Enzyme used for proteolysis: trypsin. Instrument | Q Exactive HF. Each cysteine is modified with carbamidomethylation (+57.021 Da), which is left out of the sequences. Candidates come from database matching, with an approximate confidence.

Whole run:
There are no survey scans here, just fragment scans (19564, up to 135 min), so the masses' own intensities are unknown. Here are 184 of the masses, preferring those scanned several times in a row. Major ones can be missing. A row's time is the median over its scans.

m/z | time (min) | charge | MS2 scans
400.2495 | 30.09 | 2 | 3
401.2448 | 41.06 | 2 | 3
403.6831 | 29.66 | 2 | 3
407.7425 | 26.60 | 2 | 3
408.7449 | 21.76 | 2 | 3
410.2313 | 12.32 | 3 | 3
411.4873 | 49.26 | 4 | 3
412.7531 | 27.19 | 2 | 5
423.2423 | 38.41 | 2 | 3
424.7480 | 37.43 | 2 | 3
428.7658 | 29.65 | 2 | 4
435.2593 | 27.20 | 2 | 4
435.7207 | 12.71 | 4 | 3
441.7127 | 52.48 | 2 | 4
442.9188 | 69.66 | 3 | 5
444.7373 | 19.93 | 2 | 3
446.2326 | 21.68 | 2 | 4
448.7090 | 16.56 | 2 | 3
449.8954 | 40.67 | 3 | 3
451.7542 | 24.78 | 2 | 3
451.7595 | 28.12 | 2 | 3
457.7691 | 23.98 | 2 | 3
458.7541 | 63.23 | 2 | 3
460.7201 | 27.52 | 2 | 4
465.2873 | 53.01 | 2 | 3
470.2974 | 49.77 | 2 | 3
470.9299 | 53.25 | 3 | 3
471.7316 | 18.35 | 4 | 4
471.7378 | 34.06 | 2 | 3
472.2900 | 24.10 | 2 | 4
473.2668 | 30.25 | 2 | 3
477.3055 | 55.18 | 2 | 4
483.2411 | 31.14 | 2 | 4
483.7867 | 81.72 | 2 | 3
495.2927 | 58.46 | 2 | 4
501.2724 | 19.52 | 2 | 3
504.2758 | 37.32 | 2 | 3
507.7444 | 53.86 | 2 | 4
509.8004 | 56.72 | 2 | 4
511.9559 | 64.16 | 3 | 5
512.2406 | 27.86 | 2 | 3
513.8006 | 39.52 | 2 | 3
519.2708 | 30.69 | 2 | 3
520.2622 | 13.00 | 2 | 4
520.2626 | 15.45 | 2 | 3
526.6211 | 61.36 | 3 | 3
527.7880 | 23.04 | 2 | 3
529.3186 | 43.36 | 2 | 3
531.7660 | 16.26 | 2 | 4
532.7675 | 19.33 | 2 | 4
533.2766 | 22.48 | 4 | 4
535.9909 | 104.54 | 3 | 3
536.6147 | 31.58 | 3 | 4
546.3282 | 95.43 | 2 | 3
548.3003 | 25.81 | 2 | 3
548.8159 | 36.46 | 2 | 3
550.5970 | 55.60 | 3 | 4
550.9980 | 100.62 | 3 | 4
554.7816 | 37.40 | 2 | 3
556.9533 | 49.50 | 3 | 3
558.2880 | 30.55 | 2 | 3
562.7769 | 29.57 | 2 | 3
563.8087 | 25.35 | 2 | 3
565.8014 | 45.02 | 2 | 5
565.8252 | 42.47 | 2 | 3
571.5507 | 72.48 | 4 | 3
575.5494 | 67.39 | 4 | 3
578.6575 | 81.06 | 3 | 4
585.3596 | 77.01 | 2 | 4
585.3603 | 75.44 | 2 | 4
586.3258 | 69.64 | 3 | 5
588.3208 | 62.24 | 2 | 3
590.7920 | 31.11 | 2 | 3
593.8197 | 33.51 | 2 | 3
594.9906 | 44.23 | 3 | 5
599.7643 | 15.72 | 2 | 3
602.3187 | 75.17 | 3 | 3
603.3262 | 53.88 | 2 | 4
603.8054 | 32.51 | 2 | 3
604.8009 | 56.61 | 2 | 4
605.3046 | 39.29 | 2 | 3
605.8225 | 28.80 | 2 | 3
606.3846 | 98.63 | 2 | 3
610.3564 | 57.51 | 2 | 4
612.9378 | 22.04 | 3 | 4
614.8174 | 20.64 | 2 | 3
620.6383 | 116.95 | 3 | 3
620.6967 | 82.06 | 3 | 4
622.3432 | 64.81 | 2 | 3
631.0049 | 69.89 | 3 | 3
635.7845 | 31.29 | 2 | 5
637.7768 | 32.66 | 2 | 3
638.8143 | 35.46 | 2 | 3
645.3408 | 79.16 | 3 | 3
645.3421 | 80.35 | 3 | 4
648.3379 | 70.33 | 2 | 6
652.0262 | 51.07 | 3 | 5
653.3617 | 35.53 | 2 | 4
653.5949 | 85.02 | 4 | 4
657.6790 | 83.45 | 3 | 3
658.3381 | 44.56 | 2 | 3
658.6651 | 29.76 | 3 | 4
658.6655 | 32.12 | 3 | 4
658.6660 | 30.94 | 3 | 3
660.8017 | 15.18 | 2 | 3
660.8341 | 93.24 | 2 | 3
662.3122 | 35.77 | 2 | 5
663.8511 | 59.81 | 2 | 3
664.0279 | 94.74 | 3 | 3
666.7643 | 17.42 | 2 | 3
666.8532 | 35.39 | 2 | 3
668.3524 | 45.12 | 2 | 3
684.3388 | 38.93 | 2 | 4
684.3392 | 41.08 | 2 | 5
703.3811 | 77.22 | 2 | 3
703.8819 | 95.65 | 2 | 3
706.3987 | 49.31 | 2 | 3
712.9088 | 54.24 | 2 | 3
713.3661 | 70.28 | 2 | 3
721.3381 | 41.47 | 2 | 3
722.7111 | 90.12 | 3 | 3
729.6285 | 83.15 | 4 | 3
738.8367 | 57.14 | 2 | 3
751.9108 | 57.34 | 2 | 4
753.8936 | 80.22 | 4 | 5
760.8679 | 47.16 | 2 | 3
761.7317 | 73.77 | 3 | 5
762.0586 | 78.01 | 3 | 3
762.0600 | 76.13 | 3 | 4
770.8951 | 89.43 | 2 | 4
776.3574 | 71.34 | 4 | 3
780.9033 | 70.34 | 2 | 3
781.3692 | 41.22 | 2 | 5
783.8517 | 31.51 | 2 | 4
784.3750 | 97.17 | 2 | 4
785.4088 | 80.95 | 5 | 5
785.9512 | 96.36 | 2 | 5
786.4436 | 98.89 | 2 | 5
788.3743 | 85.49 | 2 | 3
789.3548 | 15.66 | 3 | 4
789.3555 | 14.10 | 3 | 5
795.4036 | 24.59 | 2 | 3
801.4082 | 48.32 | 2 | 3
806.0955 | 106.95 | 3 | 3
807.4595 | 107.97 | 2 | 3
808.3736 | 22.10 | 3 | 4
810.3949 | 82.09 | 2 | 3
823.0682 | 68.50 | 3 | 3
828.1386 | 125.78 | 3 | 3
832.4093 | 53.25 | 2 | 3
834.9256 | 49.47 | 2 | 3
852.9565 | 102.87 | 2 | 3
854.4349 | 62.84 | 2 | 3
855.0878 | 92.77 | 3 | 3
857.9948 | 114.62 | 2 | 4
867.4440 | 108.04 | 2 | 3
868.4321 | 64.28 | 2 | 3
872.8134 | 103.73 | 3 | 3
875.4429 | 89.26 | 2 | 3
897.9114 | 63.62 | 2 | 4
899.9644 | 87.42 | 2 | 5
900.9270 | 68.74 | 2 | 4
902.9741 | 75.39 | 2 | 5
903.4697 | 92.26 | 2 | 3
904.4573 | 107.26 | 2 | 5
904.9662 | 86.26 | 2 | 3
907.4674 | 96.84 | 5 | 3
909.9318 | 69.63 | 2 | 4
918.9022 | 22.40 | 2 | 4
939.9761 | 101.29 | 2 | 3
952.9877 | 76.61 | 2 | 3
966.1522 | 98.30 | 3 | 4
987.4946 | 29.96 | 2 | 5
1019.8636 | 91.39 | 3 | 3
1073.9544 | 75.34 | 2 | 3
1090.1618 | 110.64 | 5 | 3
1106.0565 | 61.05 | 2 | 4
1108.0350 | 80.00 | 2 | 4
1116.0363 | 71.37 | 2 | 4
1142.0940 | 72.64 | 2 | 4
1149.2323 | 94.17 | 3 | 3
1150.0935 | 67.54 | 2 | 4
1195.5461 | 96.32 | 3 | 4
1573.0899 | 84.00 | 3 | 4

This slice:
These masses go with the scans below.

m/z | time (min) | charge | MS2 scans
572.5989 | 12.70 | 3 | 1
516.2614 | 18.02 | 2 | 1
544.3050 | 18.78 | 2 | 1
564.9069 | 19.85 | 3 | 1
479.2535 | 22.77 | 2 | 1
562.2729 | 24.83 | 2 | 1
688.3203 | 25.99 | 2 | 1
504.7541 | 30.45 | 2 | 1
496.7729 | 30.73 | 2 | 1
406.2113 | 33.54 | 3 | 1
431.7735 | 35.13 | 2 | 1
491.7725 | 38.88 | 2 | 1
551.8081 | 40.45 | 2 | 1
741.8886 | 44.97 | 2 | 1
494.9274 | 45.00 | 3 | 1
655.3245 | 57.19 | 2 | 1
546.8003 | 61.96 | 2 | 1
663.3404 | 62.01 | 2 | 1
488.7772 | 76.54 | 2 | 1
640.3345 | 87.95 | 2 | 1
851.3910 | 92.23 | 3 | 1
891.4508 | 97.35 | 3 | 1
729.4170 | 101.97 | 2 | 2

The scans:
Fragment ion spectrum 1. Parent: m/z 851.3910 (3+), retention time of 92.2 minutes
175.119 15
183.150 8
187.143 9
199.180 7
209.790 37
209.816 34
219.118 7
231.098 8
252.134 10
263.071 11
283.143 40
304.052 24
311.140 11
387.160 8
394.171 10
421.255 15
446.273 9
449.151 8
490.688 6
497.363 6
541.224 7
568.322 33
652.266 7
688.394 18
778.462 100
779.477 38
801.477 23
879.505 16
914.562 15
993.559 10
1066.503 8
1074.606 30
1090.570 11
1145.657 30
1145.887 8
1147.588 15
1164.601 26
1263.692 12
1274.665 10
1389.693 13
Peak annotations: 175.119 -> y1, 231.098 -> internal TE, 263.071 -> internal DM[Oxidation], 283.143 -> a2, 311.140 -> b2, 387.160 -> internal GNNT, 394.171 -> b3-18, 421.255 -> y3, 449.151 -> internal WDM[Oxidation], 541.224 -> b4, 568.322 -> y4, 652.266 -> b5-18, 778.462 -> y6, 879.505 -> y7, 993.559 -> y8, 1090.570 -> y9-17, 1147.588 -> y10-17, 1164.601 -> y10, 1263.692 -> y11
Sequences that fit:
#1 FYTEEGNWDM[Oxidation]VGNNTPIFFVR (near certain, 99%)

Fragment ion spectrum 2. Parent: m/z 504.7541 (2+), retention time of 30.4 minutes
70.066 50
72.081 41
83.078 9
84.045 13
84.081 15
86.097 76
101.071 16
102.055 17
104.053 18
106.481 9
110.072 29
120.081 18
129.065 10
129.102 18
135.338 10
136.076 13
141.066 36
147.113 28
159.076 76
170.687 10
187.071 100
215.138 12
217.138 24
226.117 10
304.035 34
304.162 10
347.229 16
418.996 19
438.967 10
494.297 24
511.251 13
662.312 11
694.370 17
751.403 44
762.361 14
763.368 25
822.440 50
Peak annotations: 84.045 -> immonium E-18, 84.081 -> immonium K-17, 86.097 -> immonium L/I, 101.071 -> internal AG-28, 102.055 -> immonium E, 120.081 -> immonium F, 129.065 -> internal AG, 129.102 -> y1-18, 147.113 -> y1, 159.076 -> a2, 187.071 -> b2, 347.229 -> y3, 494.297 -> y4, 694.370 -> y6, 751.403 -> y7, 822.440 -> y8
Sequences that fit:
#1 GEAGAEFSIK (near certain, 99%)

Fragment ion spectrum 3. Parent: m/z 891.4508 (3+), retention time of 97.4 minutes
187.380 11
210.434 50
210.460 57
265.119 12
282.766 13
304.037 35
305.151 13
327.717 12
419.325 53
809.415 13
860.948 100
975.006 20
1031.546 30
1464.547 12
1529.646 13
Peak annotations: 265.119 -> a2, 809.415 -> y7, 860.948 -> y15^2, 975.006 -> y17^2, 1031.546 -> y18^2
Sequences that fit:
#1 YENGFILDPFVLRPSDSVADVYR (toss-up, 60%)

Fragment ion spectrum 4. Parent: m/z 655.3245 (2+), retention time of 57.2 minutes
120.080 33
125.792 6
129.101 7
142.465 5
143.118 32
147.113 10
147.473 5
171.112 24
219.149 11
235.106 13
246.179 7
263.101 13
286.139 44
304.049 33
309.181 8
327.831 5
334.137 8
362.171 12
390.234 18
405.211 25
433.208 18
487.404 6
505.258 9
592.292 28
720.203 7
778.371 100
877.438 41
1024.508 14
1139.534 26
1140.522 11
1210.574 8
Peak annotations: 120.080 -> immonium F, 129.101 -> y1-18, 143.118 -> a2, 147.113 -> y1, 171.112 -> b2, 235.106 -> internal DF-28, 246.179 -> y2, 263.101 -> internal DF, 286.139 -> b3, 334.137 -> internal ADF, 362.171 -> internal DFV, 390.234 -> y4, 405.211 -> a4, 433.208 -> b4, 505.258 -> y5, 592.292 -> y6, 778.371 -> y7, 877.438 -> y8, 1024.508 -> y9, 1139.534 -> y10, 1210.574 -> y11
Sequences that fit:
#1 VADFVWSDGSVK (near certain, 99%)

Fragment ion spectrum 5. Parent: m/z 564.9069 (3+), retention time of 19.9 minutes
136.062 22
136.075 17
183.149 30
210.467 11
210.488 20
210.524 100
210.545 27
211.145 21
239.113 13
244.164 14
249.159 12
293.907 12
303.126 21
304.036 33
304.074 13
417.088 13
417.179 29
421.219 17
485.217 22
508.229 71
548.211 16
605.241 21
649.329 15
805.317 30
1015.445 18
Peak annotations: 136.075 -> immonium Y, 239.113 -> b2, 303.126 -> b5^2, 417.179 -> b7^2, 421.219 -> y3-64, 485.217 -> y3, 548.211 -> b9^2, 605.241 -> b5, 649.329 -> y5-64
Sequences that fit:
#1 THHNDLDM[Oxidation]DLYM[Oxidation]R (very likely, 90%)

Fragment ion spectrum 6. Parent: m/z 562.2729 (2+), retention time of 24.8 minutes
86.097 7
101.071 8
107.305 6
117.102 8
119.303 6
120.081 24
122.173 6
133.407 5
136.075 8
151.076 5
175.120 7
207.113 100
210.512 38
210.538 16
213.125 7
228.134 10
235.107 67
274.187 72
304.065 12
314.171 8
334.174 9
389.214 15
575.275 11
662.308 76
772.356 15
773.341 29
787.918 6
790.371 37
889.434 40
Peak annotations: 101.071 -> immonium Q, 120.081 -> immonium F, 175.120 -> y1, 207.113 -> a2, 228.134 -> internal VQ, 235.107 -> b2, 274.187 -> y2, 334.174 -> b3, 389.214 -> y3, 575.275 -> y5, 662.308 -> y6, 772.356 -> y7-18, 773.341 -> y7-17, 790.371 -> y7, 889.434 -> y8
Sequences that fit:
#1 SFVQSADDVR (near certain, 99%)

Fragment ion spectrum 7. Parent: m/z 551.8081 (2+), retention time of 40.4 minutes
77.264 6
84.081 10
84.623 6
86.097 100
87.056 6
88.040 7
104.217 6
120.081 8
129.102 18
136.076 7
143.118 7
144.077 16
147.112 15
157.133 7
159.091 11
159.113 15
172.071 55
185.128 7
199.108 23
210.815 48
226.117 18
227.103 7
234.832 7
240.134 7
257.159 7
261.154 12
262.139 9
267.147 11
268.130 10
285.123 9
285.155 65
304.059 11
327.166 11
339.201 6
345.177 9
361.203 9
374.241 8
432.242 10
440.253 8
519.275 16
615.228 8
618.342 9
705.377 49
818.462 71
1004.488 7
Peak annotations: 84.081 -> immonium K-17, 86.097 -> immonium L/I, 87.056 -> a1, 88.040 -> immonium D, 129.102 -> y1-18, 144.077 -> a2, 147.112 -> y1, 172.071 -> b2, 257.159 -> a3, 262.139 -> y2, 267.147 -> b3-18, 268.130 -> b3-17, 285.155 -> b3, 345.177 -> internal SVSA, 361.203 -> y3, 432.242 -> y4, 519.275 -> y5, 618.342 -> y6, 705.377 -> y7, 818.462 -> y8
Sequences that fit:
#1 NGILSVSAVDK (near certain, 99%)

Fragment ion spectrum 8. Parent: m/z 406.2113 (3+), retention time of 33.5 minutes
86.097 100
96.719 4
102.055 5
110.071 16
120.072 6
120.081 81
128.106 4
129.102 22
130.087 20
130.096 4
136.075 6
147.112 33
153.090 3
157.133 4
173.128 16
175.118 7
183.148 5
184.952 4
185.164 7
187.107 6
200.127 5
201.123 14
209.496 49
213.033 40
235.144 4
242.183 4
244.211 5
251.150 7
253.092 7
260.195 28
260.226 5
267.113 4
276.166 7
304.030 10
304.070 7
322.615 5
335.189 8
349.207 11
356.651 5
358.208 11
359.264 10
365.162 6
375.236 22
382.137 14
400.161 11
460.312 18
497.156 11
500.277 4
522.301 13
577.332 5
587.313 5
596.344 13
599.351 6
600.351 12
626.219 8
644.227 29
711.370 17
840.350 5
Peak annotations: 86.097 -> immonium L/I, 102.055 -> immonium E, 110.071 -> immonium H, 120.081 -> immonium F, 129.102 -> y1-18, 130.087 -> y1-17, 147.112 -> y1, 173.128 -> internal TV-28, 201.123 -> internal TV, 253.092 -> internal DH, 260.195 -> y2, 322.615 -> b5^2, 359.264 -> y3, 382.137 -> internal DHE, 400.161 -> b3, 460.312 -> y4, 626.219 -> b5-18, 644.227 -> b5, 840.350 -> b7-18
Sequences that fit:
#1 FDHEDITVIK (near certain, 99%)

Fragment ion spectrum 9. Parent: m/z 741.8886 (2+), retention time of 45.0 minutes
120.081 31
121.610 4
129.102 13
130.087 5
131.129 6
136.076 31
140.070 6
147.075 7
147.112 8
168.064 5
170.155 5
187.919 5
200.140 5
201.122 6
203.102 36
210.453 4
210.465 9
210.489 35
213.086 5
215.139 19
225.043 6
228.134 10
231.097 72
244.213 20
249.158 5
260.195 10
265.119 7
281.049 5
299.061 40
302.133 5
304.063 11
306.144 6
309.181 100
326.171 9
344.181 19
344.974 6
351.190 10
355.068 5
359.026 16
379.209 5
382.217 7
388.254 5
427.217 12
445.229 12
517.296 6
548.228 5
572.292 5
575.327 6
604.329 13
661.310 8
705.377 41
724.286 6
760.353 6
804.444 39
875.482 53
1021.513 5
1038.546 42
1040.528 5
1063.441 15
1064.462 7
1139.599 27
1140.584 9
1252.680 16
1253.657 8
Peak annotations: 129.102 -> y1-18, 130.087 -> y1-17, 136.076 -> immonium Y, 147.112 -> y1, 201.122 -> internal VT, 203.102 -> a2, 213.086 -> b2-18, 215.139 -> internal LT, 231.097 -> b2, 260.195 -> y2, 265.119 -> internal TY, 326.171 -> b3-18, 344.181 -> b3, 388.254 -> y3, 427.217 -> b4-18, 445.229 -> b4, 517.296 -> y4, 604.329 -> y5, 705.377 -> y6, 804.444 -> y7, 875.482 -> y8, 1021.513 -> y9-17, 1038.546 -> y9, 1139.599 -> y10, 1252.680 -> y11
Sequences that fit:
#1 TELTYAVTSEQIK (near certain, 99%)

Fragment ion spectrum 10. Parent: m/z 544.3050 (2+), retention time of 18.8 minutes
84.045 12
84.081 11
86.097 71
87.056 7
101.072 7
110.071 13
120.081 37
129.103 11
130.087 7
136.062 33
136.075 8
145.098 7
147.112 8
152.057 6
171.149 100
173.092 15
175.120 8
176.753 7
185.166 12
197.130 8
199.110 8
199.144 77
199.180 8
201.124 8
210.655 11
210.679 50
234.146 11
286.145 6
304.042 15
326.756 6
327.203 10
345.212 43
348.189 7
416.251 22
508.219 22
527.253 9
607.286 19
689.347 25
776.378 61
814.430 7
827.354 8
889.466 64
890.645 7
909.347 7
Peak annotations: 84.081 -> immonium K-17, 86.097 -> immonium L/I, 129.103 -> y1-18, 130.087 -> y1-17, 147.112 -> y1, 171.149 -> a2, 199.144 -> b2, 201.124 -> internal LS, 327.203 -> y3-18, 345.212 -> y3, 416.251 -> y4, 689.347 -> y7, 776.378 -> y8, 889.466 -> y9
Sequences that fit:
#1 VVLSGTDAPTK (near certain, 99%)

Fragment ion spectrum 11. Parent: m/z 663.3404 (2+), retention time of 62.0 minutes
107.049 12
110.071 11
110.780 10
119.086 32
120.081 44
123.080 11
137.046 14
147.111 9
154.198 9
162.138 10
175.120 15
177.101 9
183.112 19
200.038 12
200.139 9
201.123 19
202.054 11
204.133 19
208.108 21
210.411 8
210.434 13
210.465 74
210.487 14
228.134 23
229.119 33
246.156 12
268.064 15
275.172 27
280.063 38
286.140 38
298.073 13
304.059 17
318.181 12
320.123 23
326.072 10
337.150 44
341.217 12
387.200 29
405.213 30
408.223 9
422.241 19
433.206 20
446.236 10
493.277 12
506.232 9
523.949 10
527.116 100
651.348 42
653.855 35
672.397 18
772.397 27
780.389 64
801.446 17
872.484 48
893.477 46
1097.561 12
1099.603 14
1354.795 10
Peak annotations: 120.081 -> immonium F, 147.111 -> y1, 201.123 -> a2, 204.133 -> y2, 229.119 -> b2, 275.172 -> y3, 286.140 -> b3, 318.181 -> internal GFI, 320.123 -> internal N[Deamidated]GF, 405.213 -> y4-17, 422.241 -> y4, 433.206 -> b4, 493.277 -> y5, 651.348 -> y7, 780.389 -> y8, 893.477 -> y9, 1097.561 -> y11
Sequences that fit:
#1 LN[Deamidated]GFIEGTAFAGK (near certain, 98%)

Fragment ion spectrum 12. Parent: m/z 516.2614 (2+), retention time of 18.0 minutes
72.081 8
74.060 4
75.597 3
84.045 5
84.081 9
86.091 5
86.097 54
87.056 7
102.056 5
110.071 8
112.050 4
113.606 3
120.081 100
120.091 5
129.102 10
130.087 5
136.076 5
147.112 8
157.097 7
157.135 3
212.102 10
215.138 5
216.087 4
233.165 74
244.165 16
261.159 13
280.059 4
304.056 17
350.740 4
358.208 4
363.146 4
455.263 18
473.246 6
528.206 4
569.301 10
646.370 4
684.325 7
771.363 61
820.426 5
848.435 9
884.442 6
Peak annotations: none made
Sequences that fit: unknown

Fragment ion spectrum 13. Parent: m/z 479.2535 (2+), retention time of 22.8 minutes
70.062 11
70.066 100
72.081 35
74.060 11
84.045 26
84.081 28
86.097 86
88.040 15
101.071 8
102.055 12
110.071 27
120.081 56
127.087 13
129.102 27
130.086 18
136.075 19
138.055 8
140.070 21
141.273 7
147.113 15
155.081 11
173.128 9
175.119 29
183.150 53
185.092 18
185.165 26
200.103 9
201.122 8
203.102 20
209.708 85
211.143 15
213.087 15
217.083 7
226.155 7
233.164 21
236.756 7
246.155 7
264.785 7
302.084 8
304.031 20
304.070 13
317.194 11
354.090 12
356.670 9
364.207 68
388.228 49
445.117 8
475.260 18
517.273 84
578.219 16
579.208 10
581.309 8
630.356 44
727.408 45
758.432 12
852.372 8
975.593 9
Peak annotations: 70.066 -> immonium P, 74.060 -> immonium T, 84.045 -> immonium E-18, 86.097 -> immonium L/I, 102.055 -> a1, 175.119 -> y1, 183.150 -> internal PL-28, 203.102 -> a2, 211.143 -> internal PL, 213.087 -> b2-18, 246.155 -> y2, 317.194 -> y3, 364.207 -> y7^2, 388.228 -> y4, 517.273 -> y5, 630.356 -> y6, 727.408 -> y7
Sequences that fit:
#1 ETPLEAAAR (near certain, 99%)

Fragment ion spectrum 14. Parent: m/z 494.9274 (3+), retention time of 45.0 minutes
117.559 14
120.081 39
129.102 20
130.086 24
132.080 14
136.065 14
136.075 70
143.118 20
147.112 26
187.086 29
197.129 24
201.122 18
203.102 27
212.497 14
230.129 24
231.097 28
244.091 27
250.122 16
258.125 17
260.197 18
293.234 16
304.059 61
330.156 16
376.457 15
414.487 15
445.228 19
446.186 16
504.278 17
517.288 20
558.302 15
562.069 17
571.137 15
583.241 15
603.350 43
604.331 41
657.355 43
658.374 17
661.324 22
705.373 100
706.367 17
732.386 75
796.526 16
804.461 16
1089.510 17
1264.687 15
The same neutral mass as scan 9, in a different charge state and at about the same time. The peaks in common include that scan's b2, b4, y1, y2, y5 and y6.
Peak annotations: 129.102 -> y1-18, 130.086 -> y1-17, 136.075 -> immonium Y, 147.112 -> y1, 203.102 -> a2, 231.097 -> b2, 260.197 -> y2, 445.228 -> b4, 446.186 -> internal TSEQ, 604.331 -> y5, 661.324 -> b6-18, 705.373 -> y6
Sequences that fit:
#1 TELTYAVTSEQIK (near certain, 99%)

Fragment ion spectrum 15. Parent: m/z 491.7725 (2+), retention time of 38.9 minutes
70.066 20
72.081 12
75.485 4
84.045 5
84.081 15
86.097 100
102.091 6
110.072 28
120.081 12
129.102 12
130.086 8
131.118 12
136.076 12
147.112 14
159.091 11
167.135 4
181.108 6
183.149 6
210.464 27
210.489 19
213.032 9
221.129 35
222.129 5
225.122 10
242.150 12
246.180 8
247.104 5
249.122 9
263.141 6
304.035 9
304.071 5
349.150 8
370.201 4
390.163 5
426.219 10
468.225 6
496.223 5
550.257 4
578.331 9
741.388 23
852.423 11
Peak annotations: 72.081 -> immonium V, 84.045 -> immonium Q-17, 84.081 -> immonium K-17, 86.097 -> immonium L/I, 120.081 -> immonium F, 129.102 -> y1-18, 130.086 -> y1-17, 136.076 -> immonium Y, 147.112 -> y1, 225.122 -> b2-17, 242.150 -> b2, 246.180 -> y2, 349.150 -> internal YAN, 578.331 -> y5, 741.388 -> y6, 852.423 -> y7-17
Sequences that fit:
#1 IQYANFVK (near certain, 98%)

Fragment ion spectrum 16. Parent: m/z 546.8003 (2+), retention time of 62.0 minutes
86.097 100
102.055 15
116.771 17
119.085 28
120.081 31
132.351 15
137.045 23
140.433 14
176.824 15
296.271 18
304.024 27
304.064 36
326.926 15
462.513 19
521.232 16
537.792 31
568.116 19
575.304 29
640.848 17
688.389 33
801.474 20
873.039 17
Peak annotations: 86.097 -> immonium L/I, 102.055 -> immonium E, 537.792 -> prec-18^2, 575.304 -> y5, 688.389 -> y6, 801.474 -> y7
Sequences that fit:
#1 QYLLDALEK (very likely, 90%)

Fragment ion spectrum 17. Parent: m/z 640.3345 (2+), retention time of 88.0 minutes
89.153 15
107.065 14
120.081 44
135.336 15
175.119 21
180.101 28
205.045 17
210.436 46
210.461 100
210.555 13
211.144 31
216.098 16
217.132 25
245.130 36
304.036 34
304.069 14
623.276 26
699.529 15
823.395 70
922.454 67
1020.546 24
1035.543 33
Peak annotations: 120.081 -> immonium F, 175.119 -> y1, 211.144 -> internal PL, 217.132 -> a2, 245.130 -> b2, 623.276 -> y5, 823.395 -> y7, 922.454 -> y8, 1035.543 -> y9
Sequences that fit:
#1 FPLVSIFDADR (very likely, 90%)

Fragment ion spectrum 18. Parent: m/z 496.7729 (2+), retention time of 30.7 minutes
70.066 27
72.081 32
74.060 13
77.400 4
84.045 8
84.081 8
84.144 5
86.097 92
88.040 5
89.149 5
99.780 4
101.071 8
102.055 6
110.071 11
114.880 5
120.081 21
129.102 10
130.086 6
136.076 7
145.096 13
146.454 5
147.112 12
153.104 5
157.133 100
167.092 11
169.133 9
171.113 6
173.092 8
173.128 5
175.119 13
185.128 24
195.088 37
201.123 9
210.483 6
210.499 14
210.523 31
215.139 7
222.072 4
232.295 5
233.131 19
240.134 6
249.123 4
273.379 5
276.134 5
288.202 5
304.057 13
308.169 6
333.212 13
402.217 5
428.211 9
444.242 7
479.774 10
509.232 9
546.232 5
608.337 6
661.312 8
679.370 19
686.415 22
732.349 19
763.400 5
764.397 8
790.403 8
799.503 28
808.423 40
Peak annotations: 72.081 -> immonium V, 84.045 -> immonium E-18, 84.081 -> immonium K-17, 86.097 -> immonium L/I, 101.071 -> immonium Q, 102.055 -> immonium E, 120.081 -> immonium F, 129.102 -> y1-18, 130.086 -> y1-17, 147.112 -> y1, 157.133 -> a2, 185.128 -> b2, 276.134 -> internal FQ, 333.212 -> y3, 444.242 -> y4-17, 608.337 -> y5, 679.370 -> y6, 790.403 -> y7-18, 808.423 -> y7
Sequences that fit:
#1 AIEAFQSVK (very likely, 85%)

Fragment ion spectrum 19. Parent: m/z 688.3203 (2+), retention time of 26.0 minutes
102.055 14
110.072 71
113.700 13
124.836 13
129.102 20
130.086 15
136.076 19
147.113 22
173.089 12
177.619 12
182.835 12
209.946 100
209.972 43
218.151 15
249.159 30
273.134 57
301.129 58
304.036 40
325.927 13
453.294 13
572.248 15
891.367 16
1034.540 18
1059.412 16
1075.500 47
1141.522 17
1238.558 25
Peak annotations: 102.055 -> immonium E, 110.072 -> immonium H, 129.102 -> y1-18, 130.086 -> y1-17, 136.076 -> immonium Y, 147.113 -> y1, 218.151 -> y2, 273.134 -> a2, 301.129 -> b2, 572.248 -> b5, 1059.412 -> b9, 1075.500 -> y10, 1238.558 -> y11
Sequences that fit:
#1 HYAEAWGEDVAK (near certain, 99%)

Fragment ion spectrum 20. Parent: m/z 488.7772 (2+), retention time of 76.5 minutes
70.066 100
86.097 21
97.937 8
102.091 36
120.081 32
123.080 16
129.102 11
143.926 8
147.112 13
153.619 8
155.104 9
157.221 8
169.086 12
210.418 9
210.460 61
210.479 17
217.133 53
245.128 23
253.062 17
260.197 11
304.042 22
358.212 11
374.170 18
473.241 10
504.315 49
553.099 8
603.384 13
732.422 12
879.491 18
Peak annotations: 70.066 -> immonium P, 86.097 -> immonium L/I, 120.081 -> immonium F, 129.102 -> y1-18, 147.112 -> y1, 217.133 -> a2, 245.128 -> b2, 260.197 -> y2, 358.212 -> internal PFL, 374.170 -> b3, 473.241 -> b4, 504.315 -> y4, 603.384 -> y5, 732.422 -> y6, 879.491 -> y7
Sequences that fit:
#1 PFEVPFLK (very likely, 90%)

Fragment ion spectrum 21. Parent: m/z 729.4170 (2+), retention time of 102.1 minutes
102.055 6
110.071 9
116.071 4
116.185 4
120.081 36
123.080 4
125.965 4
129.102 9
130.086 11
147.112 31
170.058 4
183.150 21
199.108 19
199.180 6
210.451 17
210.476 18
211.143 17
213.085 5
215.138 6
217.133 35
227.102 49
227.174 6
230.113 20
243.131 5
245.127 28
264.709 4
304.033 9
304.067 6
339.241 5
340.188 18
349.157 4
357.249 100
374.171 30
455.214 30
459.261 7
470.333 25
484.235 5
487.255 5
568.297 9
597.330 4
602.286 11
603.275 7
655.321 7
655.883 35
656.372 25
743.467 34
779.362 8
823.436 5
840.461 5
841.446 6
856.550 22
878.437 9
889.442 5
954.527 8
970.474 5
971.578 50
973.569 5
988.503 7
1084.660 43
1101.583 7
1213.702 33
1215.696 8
Peak annotations: 102.055 -> immonium E, 120.081 -> immonium F, 129.102 -> y1-18, 130.086 -> y1-17, 147.112 -> y1, 183.150 -> internal LP-28, 199.108 -> internal PE-28, 211.143 -> internal LP, 217.133 -> a2, 227.102 -> internal PE, 245.127 -> b2, 339.241 -> y3-18, 340.188 -> internal PEL, 357.249 -> y3, 374.171 -> b3, 455.214 -> internal PELD, 459.261 -> a4, 470.333 -> y4, 487.255 -> b4, 568.297 -> internal PELDL, 602.286 -> b5, 655.883 -> y12^2, 743.467 -> y7, 856.550 -> y8, 971.578 -> y9, 988.503 -> b9, 1084.660 -> y10, 1101.583 -> b10, 1213.702 -> y11
Sequences that fit:
#1 FPELDLSSVLPIK (near certain, 99%)

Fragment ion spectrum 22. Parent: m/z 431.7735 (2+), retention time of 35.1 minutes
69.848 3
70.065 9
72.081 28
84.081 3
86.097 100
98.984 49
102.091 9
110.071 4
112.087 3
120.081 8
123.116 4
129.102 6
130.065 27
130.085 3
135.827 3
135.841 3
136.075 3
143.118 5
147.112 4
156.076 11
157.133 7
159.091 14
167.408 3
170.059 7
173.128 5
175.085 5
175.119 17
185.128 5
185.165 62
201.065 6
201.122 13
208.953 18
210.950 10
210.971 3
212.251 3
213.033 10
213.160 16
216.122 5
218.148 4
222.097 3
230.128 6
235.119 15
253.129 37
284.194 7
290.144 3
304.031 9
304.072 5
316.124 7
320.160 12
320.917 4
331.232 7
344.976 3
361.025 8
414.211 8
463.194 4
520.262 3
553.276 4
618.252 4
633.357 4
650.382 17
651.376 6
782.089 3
Peak annotations: 72.081 -> immonium V, 84.081 -> immonium K-17, 86.097 -> immonium L/I, 129.102 -> y1-18, 130.085 -> y1-17, 136.075 -> immonium Y, 147.112 -> y1, 185.165 -> a2, 201.122 -> y2-17, 213.160 -> b2, 218.148 -> y2, 284.194 -> internal VLA, 320.160 -> internal VGY, 331.232 -> y3, 633.357 -> y6-17, 650.382 -> y6
Sequences that fit:
#1 IVGYVLAK (very likely, 85%)

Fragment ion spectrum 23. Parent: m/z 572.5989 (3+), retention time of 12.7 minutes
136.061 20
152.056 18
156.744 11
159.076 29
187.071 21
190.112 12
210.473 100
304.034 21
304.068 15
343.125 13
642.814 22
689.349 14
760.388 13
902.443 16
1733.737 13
Peak annotations: 159.076 -> a2, 187.071 -> b2, 343.125 -> b4-18, 642.814 -> y14^2, 689.349 -> y7, 760.388 -> y8
Sequences that fit:
#1 DASSAAASASHASSPEAAK (toss-up, 60%)

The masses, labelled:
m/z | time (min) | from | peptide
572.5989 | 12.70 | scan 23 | DASSAAASASHASSPEAAK (uncertain)
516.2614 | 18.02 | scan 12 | no label
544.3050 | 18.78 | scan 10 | VVLSGTDAPTK
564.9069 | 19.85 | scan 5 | THHNDLDM[Oxidation]DLYM[Oxidation]R
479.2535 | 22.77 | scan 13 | ETPLEAAAR
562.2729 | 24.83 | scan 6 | SFVQSADDVR
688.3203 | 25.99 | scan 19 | HYAEAWGEDVAK
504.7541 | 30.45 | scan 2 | GEAGAEFSIK
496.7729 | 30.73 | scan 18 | AIEAFQSVK
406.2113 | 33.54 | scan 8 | FDHEDITVIK
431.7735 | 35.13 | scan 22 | IVGYVLAK
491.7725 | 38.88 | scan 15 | IQYANFVK
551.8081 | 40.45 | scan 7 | NGILSVSAVDK
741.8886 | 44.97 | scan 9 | TELTYAVTSEQIK
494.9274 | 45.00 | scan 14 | TELTYAVTSEQIK
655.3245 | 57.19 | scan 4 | VADFVWSDGSVK
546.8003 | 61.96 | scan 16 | QYLLDALEK
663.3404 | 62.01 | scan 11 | LN[Deamidated]GFIEGTAFAGK
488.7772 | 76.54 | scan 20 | PFEVPFLK
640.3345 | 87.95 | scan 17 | FPLVSIFDADR
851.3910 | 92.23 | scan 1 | FYTEEGNWDM[Oxidation]VGNNTPIFFVR
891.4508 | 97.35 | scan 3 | YENGFILDPFVLRPSDSVADVYR (uncertain)
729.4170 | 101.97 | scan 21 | FPELDLSSVLPIK